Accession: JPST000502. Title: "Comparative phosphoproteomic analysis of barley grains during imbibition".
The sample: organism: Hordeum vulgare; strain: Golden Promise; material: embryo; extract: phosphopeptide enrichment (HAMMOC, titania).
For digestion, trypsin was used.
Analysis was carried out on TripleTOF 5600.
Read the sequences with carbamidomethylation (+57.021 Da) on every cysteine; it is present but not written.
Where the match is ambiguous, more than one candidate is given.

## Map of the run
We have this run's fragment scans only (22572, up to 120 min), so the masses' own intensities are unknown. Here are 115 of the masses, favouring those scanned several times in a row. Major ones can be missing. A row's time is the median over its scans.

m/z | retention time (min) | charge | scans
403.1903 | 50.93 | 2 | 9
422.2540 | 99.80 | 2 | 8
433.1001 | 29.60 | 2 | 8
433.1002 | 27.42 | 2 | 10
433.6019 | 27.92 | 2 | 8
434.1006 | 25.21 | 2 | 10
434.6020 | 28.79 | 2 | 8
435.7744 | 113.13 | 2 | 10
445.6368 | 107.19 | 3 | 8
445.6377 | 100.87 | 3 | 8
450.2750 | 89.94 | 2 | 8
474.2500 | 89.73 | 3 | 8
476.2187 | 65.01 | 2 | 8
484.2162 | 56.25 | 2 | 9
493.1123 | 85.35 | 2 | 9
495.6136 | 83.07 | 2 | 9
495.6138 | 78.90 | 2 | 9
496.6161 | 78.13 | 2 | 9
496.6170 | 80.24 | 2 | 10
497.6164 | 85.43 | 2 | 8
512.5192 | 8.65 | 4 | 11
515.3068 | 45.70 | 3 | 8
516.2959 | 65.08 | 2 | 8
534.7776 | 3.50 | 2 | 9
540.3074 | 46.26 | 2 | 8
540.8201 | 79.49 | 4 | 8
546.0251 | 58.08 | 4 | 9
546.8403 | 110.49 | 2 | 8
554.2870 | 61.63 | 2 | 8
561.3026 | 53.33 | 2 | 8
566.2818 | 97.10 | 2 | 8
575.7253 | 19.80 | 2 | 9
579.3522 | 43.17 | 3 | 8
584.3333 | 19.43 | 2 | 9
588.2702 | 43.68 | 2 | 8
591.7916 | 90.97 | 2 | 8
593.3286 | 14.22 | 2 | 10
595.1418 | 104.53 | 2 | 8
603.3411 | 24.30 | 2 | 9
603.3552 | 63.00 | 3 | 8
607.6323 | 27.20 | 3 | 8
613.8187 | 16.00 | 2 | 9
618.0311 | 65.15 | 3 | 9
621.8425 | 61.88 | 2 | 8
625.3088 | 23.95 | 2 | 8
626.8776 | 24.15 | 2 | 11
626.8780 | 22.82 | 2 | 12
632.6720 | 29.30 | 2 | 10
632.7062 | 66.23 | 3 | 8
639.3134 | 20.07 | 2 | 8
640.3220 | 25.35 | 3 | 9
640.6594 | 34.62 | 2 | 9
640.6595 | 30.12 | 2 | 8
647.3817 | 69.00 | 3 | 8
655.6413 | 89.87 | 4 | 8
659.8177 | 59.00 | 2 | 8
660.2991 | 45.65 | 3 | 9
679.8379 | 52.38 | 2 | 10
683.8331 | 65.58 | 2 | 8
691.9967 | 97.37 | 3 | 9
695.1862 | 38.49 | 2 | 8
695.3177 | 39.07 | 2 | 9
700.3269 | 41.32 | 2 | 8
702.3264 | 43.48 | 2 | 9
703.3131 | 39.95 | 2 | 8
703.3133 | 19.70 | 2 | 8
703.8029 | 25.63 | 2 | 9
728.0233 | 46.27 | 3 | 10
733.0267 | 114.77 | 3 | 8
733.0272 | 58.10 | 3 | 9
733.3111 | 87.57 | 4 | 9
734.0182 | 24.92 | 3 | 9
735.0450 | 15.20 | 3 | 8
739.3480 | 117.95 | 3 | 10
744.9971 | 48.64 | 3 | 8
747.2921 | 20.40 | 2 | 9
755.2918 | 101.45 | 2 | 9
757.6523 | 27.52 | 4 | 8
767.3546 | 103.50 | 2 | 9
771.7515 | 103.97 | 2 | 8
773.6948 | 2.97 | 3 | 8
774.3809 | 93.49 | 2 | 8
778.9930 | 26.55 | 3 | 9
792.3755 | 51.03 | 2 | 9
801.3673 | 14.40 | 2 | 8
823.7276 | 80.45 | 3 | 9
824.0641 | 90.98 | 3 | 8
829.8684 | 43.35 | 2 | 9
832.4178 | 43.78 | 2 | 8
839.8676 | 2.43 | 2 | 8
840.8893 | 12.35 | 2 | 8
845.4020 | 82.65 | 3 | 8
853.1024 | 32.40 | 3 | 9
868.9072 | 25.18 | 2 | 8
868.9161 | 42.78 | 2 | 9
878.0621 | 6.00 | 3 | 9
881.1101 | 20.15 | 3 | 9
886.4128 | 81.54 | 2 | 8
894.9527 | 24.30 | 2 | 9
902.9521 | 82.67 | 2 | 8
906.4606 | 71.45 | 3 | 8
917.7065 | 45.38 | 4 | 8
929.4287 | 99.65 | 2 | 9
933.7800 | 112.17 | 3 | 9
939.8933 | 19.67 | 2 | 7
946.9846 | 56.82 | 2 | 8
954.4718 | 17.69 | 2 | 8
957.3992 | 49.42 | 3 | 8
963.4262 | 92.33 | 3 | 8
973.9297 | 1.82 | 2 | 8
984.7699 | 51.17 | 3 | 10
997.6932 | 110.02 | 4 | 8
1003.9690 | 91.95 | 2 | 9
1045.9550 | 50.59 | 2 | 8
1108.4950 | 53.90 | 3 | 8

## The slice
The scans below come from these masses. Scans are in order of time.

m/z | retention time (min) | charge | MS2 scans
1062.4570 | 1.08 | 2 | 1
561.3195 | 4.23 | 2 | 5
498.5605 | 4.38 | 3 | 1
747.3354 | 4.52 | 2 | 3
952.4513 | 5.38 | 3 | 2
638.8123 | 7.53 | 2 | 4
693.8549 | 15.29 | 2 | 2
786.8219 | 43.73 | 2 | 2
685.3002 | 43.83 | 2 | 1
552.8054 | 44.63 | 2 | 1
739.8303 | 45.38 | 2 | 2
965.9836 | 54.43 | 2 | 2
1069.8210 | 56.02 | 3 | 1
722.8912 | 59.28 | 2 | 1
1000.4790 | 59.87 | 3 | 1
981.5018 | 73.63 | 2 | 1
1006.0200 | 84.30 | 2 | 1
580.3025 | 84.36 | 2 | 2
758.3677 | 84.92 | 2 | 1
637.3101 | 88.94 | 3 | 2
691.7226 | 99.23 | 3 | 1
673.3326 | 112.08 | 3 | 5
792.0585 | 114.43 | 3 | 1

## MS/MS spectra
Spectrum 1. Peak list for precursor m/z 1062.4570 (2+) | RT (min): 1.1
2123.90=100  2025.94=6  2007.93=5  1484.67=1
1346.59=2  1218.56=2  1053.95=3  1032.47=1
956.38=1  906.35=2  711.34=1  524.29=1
Leading candidate: VISHSS[+79.9663]SGAGESAYNTFSSR
ID confidence: low, 40%
Competing matches: VISHSSS[+79.9663]GAGESAYNTFSSR [very low, 35%]; VISHS[+79.9663]SSGAGESAYNTFSSR [very low, 5%]; VIS[+79.9663]HSSSGAGESAYNTFSSR [very low, 5%]
Localization is not certain.
Peak labels, assuming the first: 524.29 b5 | 711.34 y6 | 906.35 b9 | 956.38 y18 2+ | 1032.47 y9 | 1053.95 parent-NH3 2+ | 1218.56 y11 | 1346.59 y13 | 2123.90 parent

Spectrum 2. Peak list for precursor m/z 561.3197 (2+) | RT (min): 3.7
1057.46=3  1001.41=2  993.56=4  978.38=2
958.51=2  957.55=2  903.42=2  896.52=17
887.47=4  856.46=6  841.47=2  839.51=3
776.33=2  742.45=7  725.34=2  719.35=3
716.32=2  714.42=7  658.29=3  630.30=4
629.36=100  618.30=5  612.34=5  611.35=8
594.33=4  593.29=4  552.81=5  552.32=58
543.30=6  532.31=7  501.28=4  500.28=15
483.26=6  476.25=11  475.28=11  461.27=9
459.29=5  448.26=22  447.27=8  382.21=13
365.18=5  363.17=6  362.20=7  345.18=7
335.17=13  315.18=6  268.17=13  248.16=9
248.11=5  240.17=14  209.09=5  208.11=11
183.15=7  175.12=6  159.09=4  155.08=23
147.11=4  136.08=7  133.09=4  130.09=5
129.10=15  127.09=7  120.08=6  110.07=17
Leading candidate: QPGPLPGLNTK
ID confidence: very high, 99%
Competing matches: none
Peak labels: 129.10 y1-H2O | 208.11 b2-H2O | 209.09 b2-NH3 | 248.16 y2 | 268.17 internal GPL | 315.18 y6 2+ | 345.18 y3-NH3 | 362.20 y3 | 363.17 b4-NH3 | 475.28 y4 | 476.25 b5-NH3 | 483.26 internal PGLNT | 532.31 y5 | 552.32 parent-H2O 2+ | 552.81 parent-NH3 2+ | 611.35 y6-H2O | 612.34 y6-NH3 | 629.36 y6 | 742.45 y7 | 839.51 y8 | 856.46 b9-H2O | 896.52 y9 | 958.51 b10-NH3 | 993.56 y10

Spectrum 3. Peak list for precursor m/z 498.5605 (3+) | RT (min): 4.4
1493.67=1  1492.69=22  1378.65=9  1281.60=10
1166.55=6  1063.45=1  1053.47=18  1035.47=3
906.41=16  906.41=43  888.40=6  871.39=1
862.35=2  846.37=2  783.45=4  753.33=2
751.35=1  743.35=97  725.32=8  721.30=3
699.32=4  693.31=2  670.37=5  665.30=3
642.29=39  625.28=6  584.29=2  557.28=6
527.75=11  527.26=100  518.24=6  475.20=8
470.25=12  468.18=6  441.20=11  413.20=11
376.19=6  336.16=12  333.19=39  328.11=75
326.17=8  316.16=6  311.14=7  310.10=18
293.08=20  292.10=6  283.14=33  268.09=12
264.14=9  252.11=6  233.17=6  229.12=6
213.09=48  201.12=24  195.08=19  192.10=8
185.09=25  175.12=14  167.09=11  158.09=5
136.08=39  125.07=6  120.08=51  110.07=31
Leading candidate: DPDIFYTDGHGTR
ID confidence: very high, 99%
Competing matches: none
Peak labels: 110.07 imm H | 120.08 imm F | 136.08 imm Y | 158.09 y1-NH3 | 175.12 y1 | 185.09 a2 | 201.12 internal DI-CO | 213.09 b2 | 229.12 internal DI | 252.11 internal GHG | 264.14 y5 2+ | 310.10 b3-H2O | 316.16 y3-NH3 | 326.17 internal PDI | 328.11 b3 | 333.19 y3 | 376.19 internal DIF | 413.20 a4 | 441.20 b4 | 470.25 y4 | 518.24 y9-H2O 2+ | 527.26 y5 | 625.28 y6-NH3 | 642.29 y6 | 725.32 y7-H2O | 743.35 y7 | 888.40 y8-H2O | 906.41 y8 | 1035.47 y9-H2O | 1053.47 y9 | 1166.55 y10 | 1281.60 y11 | 1378.65 y12 | 1493.67 parent

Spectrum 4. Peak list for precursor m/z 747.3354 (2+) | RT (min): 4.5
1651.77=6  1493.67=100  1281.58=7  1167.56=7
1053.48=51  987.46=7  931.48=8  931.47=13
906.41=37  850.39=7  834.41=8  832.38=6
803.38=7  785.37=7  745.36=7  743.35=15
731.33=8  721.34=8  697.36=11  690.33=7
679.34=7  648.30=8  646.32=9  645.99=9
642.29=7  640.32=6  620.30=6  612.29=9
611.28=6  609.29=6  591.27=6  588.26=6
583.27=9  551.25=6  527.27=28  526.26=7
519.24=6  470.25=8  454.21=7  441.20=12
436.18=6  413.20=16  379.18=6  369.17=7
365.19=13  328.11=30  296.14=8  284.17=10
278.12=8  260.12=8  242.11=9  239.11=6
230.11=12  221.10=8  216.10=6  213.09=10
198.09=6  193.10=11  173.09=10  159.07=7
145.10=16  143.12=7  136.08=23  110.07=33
The same neutral mass as scan 3, at another charge and at about the same time. Recurring here: that scan's b4, y4, y5, y6, y7, y8, y9 and y11.
Leading candidate: DPDIFYTDGHGTR
ID confidence: very high, 99%
Competing matches: none
Peak labels: 110.07 imm H | 136.08 imm Y | 213.09 b2 | 296.14 internal HGT | 328.11 b3 | 441.20 b4 | 470.25 y4 | 527.27 y5 | 588.26 b5 | 642.29 y6 | 743.35 y7 | 906.41 y8 | 1053.48 y9 | 1281.58 y11 | 1493.67 parent

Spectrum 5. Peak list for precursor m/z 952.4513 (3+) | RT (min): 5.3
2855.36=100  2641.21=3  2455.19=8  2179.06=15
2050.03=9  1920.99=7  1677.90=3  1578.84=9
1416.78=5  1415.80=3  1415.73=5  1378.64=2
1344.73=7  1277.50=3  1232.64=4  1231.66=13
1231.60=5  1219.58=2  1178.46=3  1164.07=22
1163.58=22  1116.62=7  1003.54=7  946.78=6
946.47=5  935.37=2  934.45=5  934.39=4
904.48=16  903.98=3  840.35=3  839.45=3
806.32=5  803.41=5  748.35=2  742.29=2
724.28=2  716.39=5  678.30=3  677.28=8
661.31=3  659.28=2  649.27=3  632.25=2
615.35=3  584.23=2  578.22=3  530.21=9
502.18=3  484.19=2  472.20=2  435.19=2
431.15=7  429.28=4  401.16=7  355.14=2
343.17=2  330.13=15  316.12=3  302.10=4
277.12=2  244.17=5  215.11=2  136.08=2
Leading candidate: VDDAEFEENEVYAIDIVTSTGEGKPK
ID confidence: very high, 99%
Competing matches: none
Peak labels: 136.08 imm Y | 215.11 b2 | 244.17 y2 | 277.12 internal EF | 302.10 internal DDA | 330.13 b3 | 401.16 b4 | 429.28 y4 | 472.20 internal ENEV | 502.18 internal EENE | 530.21 b5 | 615.35 y6 | 659.28 b6-H2O | 677.28 b6 | 716.39 y7 | 803.41 y8 | 806.32 b7 | 839.45 y16 2+ | 903.98 y17 2+ | 904.48 y9 | 935.37 b8 | 946.47 parent-H2O 3+ | 946.78 parent-NH3 3+ | 1003.54 y10 | 1116.62 y11 | 1163.58 y21 2+ | 1178.46 b10 | 1219.58 y22-NH3 2+ | 1231.66 y12 | 1277.50 b11 | 1344.73 y13 | 1378.64 y25 2+ | 1415.80 y14 | 1578.84 y15 | 1677.90 y16 | 1920.99 y18 | 2050.03 y19 | 2179.06 y20 | 2455.19 y22 | 2641.21 y24 | 2855.36 parent

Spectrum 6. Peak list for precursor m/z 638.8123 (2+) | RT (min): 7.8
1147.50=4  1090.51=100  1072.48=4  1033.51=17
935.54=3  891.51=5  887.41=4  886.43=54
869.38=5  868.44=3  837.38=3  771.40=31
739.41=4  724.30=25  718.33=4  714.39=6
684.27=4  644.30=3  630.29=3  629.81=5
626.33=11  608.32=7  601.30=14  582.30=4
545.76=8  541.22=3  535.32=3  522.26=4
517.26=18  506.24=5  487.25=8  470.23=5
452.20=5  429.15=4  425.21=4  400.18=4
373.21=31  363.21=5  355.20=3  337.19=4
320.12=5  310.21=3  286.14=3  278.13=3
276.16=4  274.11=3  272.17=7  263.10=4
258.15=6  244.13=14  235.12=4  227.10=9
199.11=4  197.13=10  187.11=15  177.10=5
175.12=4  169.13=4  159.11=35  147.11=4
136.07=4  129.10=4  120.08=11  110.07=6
Leading candidate: SVGFDGLNNPEK
ID confidence: very high, 99%
Competing matches: none
Peak labels: 120.08 imm F | 129.10 y1-H2O | 147.11 y1 | 159.11 a2 | 187.11 b2 | 199.11 internal PE-CO | 227.10 internal PE | 244.13 b3 | 258.15 y2-H2O | 276.16 y2 | 355.20 y3-H2O | 373.21 y3 | 400.18 internal DGLN | 470.23 y4-NH3 | 487.25 y4 | 517.26 y9 2+ | 545.76 y10 2+ | 601.30 y5 | 629.81 parent-H2O 2+ | 630.29 parent-NH3 2+ | 714.39 y6 | 771.40 y7 | 886.43 y8 | 1033.51 y9 | 1090.51 y10

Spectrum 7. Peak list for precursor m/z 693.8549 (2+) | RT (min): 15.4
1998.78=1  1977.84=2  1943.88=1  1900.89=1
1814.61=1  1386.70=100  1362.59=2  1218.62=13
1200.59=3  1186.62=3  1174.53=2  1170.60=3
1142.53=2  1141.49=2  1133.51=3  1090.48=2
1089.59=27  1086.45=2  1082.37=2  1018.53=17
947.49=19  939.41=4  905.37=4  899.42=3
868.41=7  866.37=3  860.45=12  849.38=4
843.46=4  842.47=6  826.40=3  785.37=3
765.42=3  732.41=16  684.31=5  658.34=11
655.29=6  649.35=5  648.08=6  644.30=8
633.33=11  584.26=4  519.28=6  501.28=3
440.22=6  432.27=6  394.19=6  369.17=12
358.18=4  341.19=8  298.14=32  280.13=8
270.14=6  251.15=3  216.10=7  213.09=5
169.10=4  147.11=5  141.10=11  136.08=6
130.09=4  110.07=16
Leading candidate: APEAASQVNSWVK
ID confidence: very high, 99%
Competing matches: none
Peak labels: 130.09 y1-NH3 | 141.10 a2 | 169.10 b2 | 216.10 internal SQ | 270.14 a3 | 280.13 b3-H2O | 298.14 b3 | 369.17 b4 | 432.27 y3 | 440.22 b5 | 501.28 y4-H2O | 519.28 y4 | 633.33 y5 | 658.34 y12 2+ | 732.41 y6 | 860.45 y7 | 868.41 b9 | 947.49 y8 | 1018.53 y9 | 1089.59 y10 | 1200.59 y11-H2O | 1218.62 y11 | 1386.70 parent

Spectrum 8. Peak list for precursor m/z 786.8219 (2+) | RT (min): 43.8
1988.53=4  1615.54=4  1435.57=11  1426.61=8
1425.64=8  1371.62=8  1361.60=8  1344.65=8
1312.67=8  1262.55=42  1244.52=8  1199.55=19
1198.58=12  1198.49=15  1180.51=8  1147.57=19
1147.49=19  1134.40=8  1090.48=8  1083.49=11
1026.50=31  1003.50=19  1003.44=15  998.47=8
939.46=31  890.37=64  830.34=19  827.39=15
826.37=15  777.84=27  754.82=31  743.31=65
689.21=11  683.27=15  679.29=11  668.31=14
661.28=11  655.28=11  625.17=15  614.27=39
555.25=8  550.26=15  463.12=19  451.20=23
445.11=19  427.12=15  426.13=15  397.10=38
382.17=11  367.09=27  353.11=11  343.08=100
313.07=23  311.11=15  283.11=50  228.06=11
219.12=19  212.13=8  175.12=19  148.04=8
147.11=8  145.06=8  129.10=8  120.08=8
Leading candidate: M[+15.9949]YDGSLFEYM[+15.9949]ER
ID confidence: very high, 99%
Competing matches: none
Peak labels: 120.08 imm F | 175.12 y1 | 283.11 a2 | 311.11 b2 | 426.13 b3 | 451.20 y3 | 550.26 y4-CH4SO | 614.27 y4 | 655.28 a6 | 683.27 b6 | 743.31 y5 | 754.82 parent-CH4SO 2+ | 826.37 y6-CH4SO | 830.34 b7 | 890.37 y6 | 939.46 y7-CH4SO | 1003.44 y7 | 1090.48 y8 | 1147.49 y9 | 1244.52 y10-H2O | 1262.55 y10 | 1361.60 y11-CH4SO

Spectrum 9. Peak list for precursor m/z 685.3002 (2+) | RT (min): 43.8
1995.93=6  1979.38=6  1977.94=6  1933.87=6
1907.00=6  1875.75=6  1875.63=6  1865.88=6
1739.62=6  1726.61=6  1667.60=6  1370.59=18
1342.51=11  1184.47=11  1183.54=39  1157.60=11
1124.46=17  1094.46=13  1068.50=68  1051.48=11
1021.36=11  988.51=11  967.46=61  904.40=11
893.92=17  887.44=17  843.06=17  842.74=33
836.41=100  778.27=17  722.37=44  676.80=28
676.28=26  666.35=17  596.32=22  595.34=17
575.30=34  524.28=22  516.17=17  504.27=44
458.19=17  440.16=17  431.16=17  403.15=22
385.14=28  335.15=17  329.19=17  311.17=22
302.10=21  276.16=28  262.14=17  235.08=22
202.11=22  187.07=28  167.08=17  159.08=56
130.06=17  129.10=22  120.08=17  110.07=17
Leading candidate: DADTMNFADIEK
ID confidence: very high, 99%
Competing matches: none
Peak labels: 120.08 imm F | 159.08 a2 | 187.07 b2 | 276.16 y2 | 302.10 b3 | 385.14 b4-H2O | 403.15 b4 | 504.27 y4 | 516.17 b5-H2O | 575.30 y5 | 676.80 parent-NH3 2+ | 722.37 y6 | 778.27 b7-NH3 | 836.41 y7 | 967.46 y8 | 1051.48 y9-NH3 | 1068.50 y9 | 1094.46 b10 | 1183.54 y10

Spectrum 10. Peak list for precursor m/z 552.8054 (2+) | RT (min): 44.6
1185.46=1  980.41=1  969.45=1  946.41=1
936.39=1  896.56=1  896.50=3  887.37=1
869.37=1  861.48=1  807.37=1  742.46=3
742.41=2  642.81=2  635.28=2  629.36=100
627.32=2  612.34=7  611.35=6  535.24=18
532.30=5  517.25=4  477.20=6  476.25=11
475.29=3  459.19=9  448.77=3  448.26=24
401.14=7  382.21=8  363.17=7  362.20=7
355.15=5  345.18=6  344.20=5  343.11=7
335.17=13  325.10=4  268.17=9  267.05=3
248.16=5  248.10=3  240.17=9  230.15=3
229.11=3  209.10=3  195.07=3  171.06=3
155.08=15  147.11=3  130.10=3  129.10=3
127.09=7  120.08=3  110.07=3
Against scan 2, the neutral mass is about 17.03 Da lighter. Shared peaks include scan 2's y2, y3, y4, y5 and y6.
Leading candidate: [-17.0265]-QPGPLPGLNTK
ID confidence: very high, 99%
Competing matches: none
Peak labels: 127.09 internal PG-CO | 129.10 y1-H2O | 147.11 y1 | 155.08 internal PG | 230.15 y2-H2O | 248.10 b3-H2O | 248.16 y2 | 268.17 internal GPL | 335.17 a4 | 344.20 y3-H2O | 345.18 y3-NH3 | 362.20 y3 | 363.17 b4 | 448.26 a5 | 448.77 y9 2+ | 475.29 y4 | 476.25 b5 | 532.30 y5 | 611.35 y6-H2O | 612.34 y6-NH3 | 629.36 y6

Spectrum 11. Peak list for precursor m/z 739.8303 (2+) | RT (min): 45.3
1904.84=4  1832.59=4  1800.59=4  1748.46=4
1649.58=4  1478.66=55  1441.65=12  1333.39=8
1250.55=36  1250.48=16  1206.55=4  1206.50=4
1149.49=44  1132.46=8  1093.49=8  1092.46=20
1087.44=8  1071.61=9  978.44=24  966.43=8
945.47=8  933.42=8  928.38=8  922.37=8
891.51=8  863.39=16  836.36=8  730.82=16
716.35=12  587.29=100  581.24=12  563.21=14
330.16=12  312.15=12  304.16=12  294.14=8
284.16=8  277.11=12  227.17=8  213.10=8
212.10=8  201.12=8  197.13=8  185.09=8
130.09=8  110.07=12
Leading candidate: EVTGNDFEPWER
ID confidence: very high, 99%
Competing matches: none
Peak labels: 201.12 a2 | 304.16 y2 | 312.15 b3-H2O | 330.16 b3 | 587.29 y4 | 730.82 parent-H2O 2+ | 978.44 y7 | 1092.46 y8 | 1132.46 y9-NH3 | 1149.49 y9 | 1250.55 y10 | 1478.66 parent

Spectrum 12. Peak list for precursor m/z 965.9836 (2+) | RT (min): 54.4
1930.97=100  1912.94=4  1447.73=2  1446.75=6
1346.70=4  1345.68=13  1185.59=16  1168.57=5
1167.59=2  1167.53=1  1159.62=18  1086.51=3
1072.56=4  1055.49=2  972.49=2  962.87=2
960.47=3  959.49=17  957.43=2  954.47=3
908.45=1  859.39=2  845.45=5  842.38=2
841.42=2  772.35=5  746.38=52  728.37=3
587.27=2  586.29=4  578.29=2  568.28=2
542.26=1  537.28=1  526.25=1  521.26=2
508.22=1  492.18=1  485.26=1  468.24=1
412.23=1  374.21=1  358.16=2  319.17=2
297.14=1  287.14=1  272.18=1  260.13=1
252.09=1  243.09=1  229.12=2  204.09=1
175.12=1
Leading candidate: LDAGQTWSINVPAGTTSGR
ID confidence: very high, 99%
Competing matches: none
Peak labels: 175.12 y1 | 229.12 b2 | 319.17 y3 | 521.26 y5 | 568.28 b6-H2O | 578.29 y6 | 586.29 b6 | 728.37 y8-H2O | 746.38 y8 | 842.38 b8-NH3 | 845.45 y9 | 859.39 b8 | 954.47 b9-H2O | 959.49 y10 | 972.49 b9 | 1072.56 y11 | 1086.51 b10 | 1159.62 y12 | 1167.59 b11-H2O | 1168.57 b11-NH3 | 1185.59 b11 | 1345.68 y13 | 1446.75 y14 | 1930.97 parent

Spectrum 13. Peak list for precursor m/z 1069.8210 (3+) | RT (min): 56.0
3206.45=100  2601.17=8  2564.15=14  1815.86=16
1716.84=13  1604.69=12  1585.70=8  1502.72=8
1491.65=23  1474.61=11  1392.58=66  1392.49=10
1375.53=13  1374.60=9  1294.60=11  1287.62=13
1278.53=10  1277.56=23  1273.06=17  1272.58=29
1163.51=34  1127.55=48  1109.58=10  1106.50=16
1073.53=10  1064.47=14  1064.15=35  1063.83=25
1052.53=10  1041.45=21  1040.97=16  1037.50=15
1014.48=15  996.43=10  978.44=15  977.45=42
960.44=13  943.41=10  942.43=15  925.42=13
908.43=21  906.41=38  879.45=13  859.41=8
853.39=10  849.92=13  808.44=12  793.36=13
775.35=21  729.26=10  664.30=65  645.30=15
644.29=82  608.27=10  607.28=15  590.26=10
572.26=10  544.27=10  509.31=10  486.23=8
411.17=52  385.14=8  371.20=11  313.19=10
Leading candidate: LEQDGTPTTAICSGATLVDNGEANQGPVS[+79.9663]PK
ID confidence: very high, 99%
Competing matches: none
Peak labels: 313.19 y3-H3PO4 | 411.17 y3 | 486.23 b4 | 509.31 y5-H3PO4 | 590.26 y5-NH3 | 607.28 y5 | 644.29 b6 | 664.30 y6 | 775.35 y7-NH3 | 808.44 y8-H3PO4 | 853.39 y16 2+ | 879.45 y9-H3PO4 | 906.41 y8 | 908.43 y18-H2O 2+ | 925.42 b9-H2O | 960.44 y9-NH3 | 977.45 y9 | 1014.48 b10 | 1040.97 y20 2+ | 1063.83 parent-H2O 3+ | 1064.15 parent-NH3 3+ | 1106.50 y10 | 1127.55 b11 | 1163.51 y11 | 1277.56 y12 | 1294.60 y13-H3PO4 | 1374.60 b13 | 1375.53 y13-NH3 | 1392.58 y13 | 1474.61 y14-NH3 | 1491.65 y14 | 1585.70 b16-H2O | 1716.84 b17 | 1815.86 b18 | 2564.15 y25 | 2601.17 b26

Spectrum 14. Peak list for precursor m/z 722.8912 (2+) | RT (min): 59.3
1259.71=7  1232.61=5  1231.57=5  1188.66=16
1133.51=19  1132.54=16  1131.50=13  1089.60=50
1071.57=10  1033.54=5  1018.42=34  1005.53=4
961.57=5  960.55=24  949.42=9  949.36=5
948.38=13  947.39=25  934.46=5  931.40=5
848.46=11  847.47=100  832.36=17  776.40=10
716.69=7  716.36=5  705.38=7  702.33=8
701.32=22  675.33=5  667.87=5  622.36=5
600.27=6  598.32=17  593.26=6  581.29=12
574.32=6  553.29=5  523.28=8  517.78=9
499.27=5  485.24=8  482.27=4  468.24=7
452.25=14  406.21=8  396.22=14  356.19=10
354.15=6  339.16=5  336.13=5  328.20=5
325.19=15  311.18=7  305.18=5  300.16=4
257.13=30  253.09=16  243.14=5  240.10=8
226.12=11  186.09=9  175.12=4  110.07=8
Leading candidate: ANAVELPQVAFTGK
ID confidence: very high, 99%
Competing matches: none
Peak labels: 186.09 b2 | 240.10 b3-NH3 | 257.13 b3 | 305.18 y3 | 325.19 internal PQV | 328.20 a4 | 339.16 b4-NH3 | 356.19 b4 | 452.25 y4 | 485.24 b5 | 523.28 y5 | 581.29 b6-NH3 | 598.32 b6 | 622.36 y6 | 847.47 y8 | 960.55 y9 | 1071.57 y10-H2O | 1089.60 y10 | 1188.66 y11 | 1259.71 y12

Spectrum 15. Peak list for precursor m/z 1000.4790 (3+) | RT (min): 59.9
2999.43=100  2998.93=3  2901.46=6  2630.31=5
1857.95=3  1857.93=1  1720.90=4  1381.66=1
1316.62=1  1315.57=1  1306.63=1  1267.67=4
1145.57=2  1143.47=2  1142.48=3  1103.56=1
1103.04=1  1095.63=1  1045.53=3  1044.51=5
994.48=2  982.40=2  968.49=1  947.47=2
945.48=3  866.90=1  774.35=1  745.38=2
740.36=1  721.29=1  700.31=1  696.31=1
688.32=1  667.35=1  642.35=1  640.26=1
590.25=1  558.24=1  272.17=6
Leading candidate: LRESQTPLLGGDNPELHPSDFSGVT[+79.9663]PR
ID confidence: low, 60%
Competing matches: LRESQTPLLGGDNPELHPSDFS[+79.9663]GVTPR [very low, 25%]
Localization is not certain.
Peak labels, assuming the first: 272.17 y2 | 688.32 y12-NH3 2+ | 696.31 y6 | 866.90 y15 2+ | 947.47 y9-H3PO4 | 994.48 parent-H2O 3+ | 1044.51 y10-H3PO4 | 1045.53 y20-H3PO4 2+ | 1095.63 b10 | 1142.48 y10 | 1267.67 b12 | 1720.90 b16 | 1857.95 b17 | 2630.31 b25-H3PO4 | 2999.43 parent

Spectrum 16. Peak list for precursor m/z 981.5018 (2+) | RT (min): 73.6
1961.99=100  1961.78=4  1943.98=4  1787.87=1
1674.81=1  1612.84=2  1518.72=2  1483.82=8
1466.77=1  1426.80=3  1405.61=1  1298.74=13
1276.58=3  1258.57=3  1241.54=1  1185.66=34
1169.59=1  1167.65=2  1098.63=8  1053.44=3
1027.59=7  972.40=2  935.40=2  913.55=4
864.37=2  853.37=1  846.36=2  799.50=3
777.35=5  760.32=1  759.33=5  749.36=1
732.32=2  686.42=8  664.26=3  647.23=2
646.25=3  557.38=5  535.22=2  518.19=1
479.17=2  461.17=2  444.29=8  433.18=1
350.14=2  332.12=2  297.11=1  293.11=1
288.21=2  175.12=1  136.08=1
Leading candidate: EGYEGQISANNIEIGVIR
ID confidence: very high, 99%
Competing matches: none
Peak labels: 136.08 imm Y | 175.12 y1 | 288.21 y2 | 293.11 internal YE | 332.12 b3-H2O | 350.14 b3 | 444.29 y4 | 461.17 b4-H2O | 479.17 b4 | 518.19 b5-H2O | 557.38 y5 | 646.25 b6-H2O | 647.23 b6-NH3 | 664.26 b6 | 686.42 y6 | 759.33 b7-H2O | 760.32 b7-NH3 | 777.35 b7 | 799.50 y7 | 846.36 b8-H2O | 864.37 b8 | 913.55 y8 | 935.40 b9 | 1027.59 y9 | 1098.63 y10 | 1167.65 y11-H2O | 1185.66 y11 | 1258.57 b12-H2O | 1276.58 b12 | 1298.74 y12 | 1405.61 b13 | 1426.80 y13 | 1483.82 y14 | 1518.72 b14 | 1674.81 b16 | 1787.87 b17 | 1961.99 parent

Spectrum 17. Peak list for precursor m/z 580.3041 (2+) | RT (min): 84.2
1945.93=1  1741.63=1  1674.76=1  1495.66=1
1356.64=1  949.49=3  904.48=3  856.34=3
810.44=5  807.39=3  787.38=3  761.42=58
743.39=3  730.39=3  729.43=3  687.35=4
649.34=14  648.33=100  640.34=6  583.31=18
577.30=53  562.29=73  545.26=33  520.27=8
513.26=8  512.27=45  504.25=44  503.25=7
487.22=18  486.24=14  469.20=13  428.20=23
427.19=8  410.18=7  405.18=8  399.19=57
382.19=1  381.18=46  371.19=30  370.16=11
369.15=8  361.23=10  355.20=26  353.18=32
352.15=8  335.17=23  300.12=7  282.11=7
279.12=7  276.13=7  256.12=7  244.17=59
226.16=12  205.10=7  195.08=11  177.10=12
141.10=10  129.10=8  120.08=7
Leading candidate: [-17.0265]-QTSVLAGFEPK
ID confidence: very high, 99%
Competing matches: none
Peak labels: 120.08 imm F | 129.10 y1-H2O | 205.10 internal GF | 226.16 y2-H2O | 244.17 y2 | 276.13 internal AGF | 282.11 b3-H2O | 300.12 b3 | 355.20 y3-H2O | 371.19 a4 | 381.18 b4-H2O | 399.19 b4 | 503.25 y4-NH3 | 512.27 b5 | 520.27 y4 | 577.30 y5 | 583.31 b6 | 640.34 b7 | 648.33 y6 | 743.39 y7-H2O | 761.42 y7 | 787.38 b8

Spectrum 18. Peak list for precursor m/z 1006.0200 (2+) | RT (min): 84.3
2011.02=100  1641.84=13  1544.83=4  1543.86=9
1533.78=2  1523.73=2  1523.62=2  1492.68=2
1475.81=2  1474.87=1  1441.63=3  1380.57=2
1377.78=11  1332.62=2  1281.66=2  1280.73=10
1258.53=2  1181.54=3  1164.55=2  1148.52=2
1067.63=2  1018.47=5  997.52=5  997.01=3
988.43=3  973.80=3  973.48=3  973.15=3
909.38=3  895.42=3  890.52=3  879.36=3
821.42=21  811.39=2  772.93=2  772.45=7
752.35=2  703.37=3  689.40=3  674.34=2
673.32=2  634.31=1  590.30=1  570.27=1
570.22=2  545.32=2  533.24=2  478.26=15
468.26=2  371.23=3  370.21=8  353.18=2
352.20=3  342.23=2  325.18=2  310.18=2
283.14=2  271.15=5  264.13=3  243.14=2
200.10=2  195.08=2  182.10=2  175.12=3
Leading candidate: QAAVPS[+79.9663]PPPPVLEAVPAYK
ID confidence: high, 90%
Competing matches: none
Peak labels: 200.10 b2 | 243.14 a3 | 271.15 b3 | 310.18 y2 | 352.20 b4-H2O | 353.18 b4-NH3 | 370.21 b4 | 478.26 y4 | 689.40 y13 2+ | 772.45 y15-H3PO4 2+ | 821.42 y15 2+ | 997.01 parent-H2O 2+ | 997.52 parent-NH3 2+ | 1280.73 y12 | 1377.78 y13 | 1533.78 b15 | 1543.86 y15-H3PO4 | 1641.84 y15

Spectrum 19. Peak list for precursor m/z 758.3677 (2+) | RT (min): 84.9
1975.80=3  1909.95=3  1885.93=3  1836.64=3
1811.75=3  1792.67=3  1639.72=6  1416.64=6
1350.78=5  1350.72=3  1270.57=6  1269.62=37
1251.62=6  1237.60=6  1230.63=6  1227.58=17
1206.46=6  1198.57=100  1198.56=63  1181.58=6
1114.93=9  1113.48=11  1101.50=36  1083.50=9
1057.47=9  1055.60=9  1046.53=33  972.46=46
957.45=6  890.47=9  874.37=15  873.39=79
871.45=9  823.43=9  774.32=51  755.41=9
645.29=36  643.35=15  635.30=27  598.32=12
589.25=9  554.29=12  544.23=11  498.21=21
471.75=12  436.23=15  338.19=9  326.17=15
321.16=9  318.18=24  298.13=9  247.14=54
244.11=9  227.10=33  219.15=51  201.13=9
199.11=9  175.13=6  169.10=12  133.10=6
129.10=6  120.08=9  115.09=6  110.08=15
Leading candidate: VFAPEVVEFCYR
ID confidence: very high, 99%
Competing matches: none
Peak labels: 169.10 internal AP | 227.10 internal PE | 247.14 b2 | 318.18 b3 | 321.16 y2-NH3 | 326.17 internal PEV | 498.21 y3 | 635.30 y10 2+ | 643.35 b6 | 645.29 y4 | 774.32 y5 | 871.45 b8 | 873.39 y6 | 972.46 y7 | 1083.50 y8-H2O | 1101.50 y8 | 1198.56 y9 | 1416.64 y11

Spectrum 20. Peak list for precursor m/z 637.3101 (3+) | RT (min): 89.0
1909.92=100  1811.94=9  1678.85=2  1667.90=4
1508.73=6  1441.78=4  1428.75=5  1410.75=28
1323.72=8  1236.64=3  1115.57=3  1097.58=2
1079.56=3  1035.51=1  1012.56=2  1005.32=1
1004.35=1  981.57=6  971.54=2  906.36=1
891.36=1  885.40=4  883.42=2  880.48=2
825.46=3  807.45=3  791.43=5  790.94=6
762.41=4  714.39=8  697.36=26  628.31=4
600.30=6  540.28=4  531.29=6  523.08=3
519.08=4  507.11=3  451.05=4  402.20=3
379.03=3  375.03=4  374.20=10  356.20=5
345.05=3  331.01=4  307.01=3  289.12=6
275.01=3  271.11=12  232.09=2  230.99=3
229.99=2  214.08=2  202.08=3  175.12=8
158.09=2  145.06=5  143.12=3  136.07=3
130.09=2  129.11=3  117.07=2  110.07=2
Leading candidate: SGSGISNIDRKPS[+79.9663]GGIER
ID confidence: very high, 99%
Competing matches: none
Peak labels: 117.07 a2 | 145.06 b2 | 158.09 y1-NH3 | 175.12 y1 | 202.08 internal SN | 214.08 b3-H2O | 232.09 b3 | 271.11 b4-H2O | 289.12 b4 | 374.20 a5 | 402.20 b5 | 531.29 y5 | 540.28 y9 2+ | 600.30 y6-H3PO4 | 697.36 y7-H3PO4 | 762.41 y14-H3PO4 2+ | 790.94 y15-H3PO4 2+ | 825.46 y8-H3PO4 | 883.42 y16 2+ | 981.57 y9-H3PO4 | 1079.56 y9 | 1097.58 b11-H2O | 1115.57 b11 | 1323.72 y12-H3PO4 | 1410.75 y13-H3PO4 | 1508.73 y13 | 1667.90 y16-H3PO4 | 1678.85 y15 | 1909.92 parent

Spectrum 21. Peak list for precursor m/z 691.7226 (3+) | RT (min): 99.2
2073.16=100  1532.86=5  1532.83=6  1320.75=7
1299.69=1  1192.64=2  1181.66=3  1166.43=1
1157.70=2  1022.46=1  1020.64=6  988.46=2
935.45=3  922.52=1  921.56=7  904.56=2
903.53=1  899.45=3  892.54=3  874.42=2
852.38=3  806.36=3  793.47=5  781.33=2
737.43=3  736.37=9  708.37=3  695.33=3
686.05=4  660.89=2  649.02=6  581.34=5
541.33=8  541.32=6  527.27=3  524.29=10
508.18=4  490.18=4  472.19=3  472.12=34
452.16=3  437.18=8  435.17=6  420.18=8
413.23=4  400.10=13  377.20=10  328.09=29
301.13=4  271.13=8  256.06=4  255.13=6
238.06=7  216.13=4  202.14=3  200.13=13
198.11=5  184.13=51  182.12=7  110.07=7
Leading candidate: RIRDPDYHVALRPHLSK
ID confidence: high, 90%
Competing matches: none
Peak labels: 110.07 imm H | 377.20 b6 2+ | 524.29 b4-NH3 | 527.27 b8 2+ | 541.32 b4 | 581.34 y5 | 660.89 y11 2+ | 686.05 parent-NH3 3+ | 736.37 b6-NH3 | 737.43 y6 | 899.45 b7-NH3 | 921.56 y8 | 1020.64 y9 | 1157.70 y10 | 1320.75 y11 | 1532.83 y13 | 2073.16 parent

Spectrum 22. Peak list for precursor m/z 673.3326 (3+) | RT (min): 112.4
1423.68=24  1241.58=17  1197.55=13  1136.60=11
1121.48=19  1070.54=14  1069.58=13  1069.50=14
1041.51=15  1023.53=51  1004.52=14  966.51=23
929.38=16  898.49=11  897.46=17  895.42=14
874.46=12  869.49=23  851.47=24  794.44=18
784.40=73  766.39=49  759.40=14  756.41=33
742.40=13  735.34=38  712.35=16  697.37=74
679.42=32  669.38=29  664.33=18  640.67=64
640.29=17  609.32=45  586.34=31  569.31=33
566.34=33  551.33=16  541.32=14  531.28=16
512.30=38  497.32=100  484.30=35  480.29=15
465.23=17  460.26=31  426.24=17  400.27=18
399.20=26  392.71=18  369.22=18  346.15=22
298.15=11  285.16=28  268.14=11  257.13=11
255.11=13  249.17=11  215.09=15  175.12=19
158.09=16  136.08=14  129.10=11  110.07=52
Leading candidate: RQNLGQSLGDGDIS[+79.9663]PPRK
ID confidence: very high, 99%
Competing matches: none
Peak labels: 129.10 y1-H2O | 249.17 y4 2+ | 268.14 b2-NH3 | 285.16 b5 2+ | 392.71 b7 2+ | 399.20 b3 | 400.27 y3 | 426.24 y8-H3PO4 2+ | 480.29 y4-NH3 | 497.32 y4 | 512.30 b4 | 541.32 a5 | 566.34 y5-H3PO4 | 569.31 b5 | 640.67 parent-H3PO4 3+ | 669.38 a6 | 679.42 y6-H3PO4 | 697.37 b6 | 712.35 b14-H3PO4 2+ | 756.41 a7 | 759.40 y6-H2O | 766.39 b7-H2O | 784.40 b7 | 794.44 y7-H3PO4 | 851.47 y8-H3PO4 | 966.51 y9-H3PO4 | 1023.53 y10-H3PO4 | 1121.48 y10 | 1136.60 y11-H3PO4 | 1241.58 b12 | 1423.68 b14-H3PO4

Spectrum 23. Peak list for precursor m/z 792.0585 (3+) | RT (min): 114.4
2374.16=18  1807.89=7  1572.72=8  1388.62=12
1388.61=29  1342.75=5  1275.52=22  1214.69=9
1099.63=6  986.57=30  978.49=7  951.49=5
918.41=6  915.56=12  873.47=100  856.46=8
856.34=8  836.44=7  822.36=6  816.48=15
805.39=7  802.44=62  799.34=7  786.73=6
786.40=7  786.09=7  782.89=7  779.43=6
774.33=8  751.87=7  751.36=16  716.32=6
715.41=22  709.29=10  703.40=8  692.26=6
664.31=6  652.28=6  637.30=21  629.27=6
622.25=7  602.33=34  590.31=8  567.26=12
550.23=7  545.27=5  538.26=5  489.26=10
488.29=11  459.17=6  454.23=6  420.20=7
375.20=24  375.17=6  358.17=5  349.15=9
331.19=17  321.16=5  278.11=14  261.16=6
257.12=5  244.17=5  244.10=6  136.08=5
Leading candidate: YNAAFSYTNQDLIASLNLNNK
ID confidence: very high, 99%
Competing matches: none
Peak labels: 136.08 imm Y | 257.12 internal NAA | 261.16 y2 | 278.11 b2 | 321.16 a3 | 349.15 b3 | 358.17 y3-NH3 | 375.20 y3 | 420.20 b4 | 488.29 y4 | 550.23 b5-NH3 | 567.26 b5 | 602.33 y5 | 715.41 y6 | 779.43 y14 2+ | 786.40 parent-NH3 3+ | 799.34 b7-H2O | 802.44 y7 | 856.46 y8-NH3 | 873.47 y8 | 918.41 b8 | 986.57 y9 | 1099.63 y10 | 1214.69 y11 | 1275.52 b11 | 1342.75 y12 | 1388.61 b12 | 1572.72 b14 | 1807.89 y16

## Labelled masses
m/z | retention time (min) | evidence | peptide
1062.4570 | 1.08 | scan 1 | VISHSS[+79.9663]SGAGESAYNTFSSR (site uncertain)
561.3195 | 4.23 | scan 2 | QPGPLPGLNTK
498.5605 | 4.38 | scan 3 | DPDIFYTDGHGTR
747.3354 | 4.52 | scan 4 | DPDIFYTDGHGTR
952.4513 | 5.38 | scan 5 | VDDAEFEENEVYAIDIVTSTGEGKPK
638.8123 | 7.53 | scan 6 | SVGFDGLNNPEK
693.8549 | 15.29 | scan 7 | APEAASQVNSWVK
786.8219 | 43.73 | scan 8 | M[+15.9949]YDGSLFEYM[+15.9949]ER
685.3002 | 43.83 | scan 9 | DADTMNFADIEK
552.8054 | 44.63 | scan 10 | [-17.0265]-QPGPLPGLNTK
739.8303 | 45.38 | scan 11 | EVTGNDFEPWER
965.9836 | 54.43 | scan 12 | LDAGQTWSINVPAGTTSGR
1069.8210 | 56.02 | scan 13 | LEQDGTPTTAICSGATLVDNGEANQGPVS[+79.9663]PK
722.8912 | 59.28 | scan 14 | ANAVELPQVAFTGK
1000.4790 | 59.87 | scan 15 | LRESQTPLLGGDNPELHPSDFSGVT[+79.9663]PR (site uncertain)
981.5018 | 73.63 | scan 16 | EGYEGQISANNIEIGVIR
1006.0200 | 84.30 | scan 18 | QAAVPS[+79.9663]PPPPVLEAVPAYK
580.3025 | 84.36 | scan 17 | [-17.0265]-QTSVLAGFEPK
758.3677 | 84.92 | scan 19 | VFAPEVVEFCYR
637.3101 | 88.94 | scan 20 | SGSGISNIDRKPS[+79.9663]GGIER
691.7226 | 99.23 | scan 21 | RIRDPDYHVALRPHLSK
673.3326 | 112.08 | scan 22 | RQNLGQSLGDGDIS[+79.9663]PPRK
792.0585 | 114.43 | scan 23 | YNAAFSYTNQDLIASLNLNNK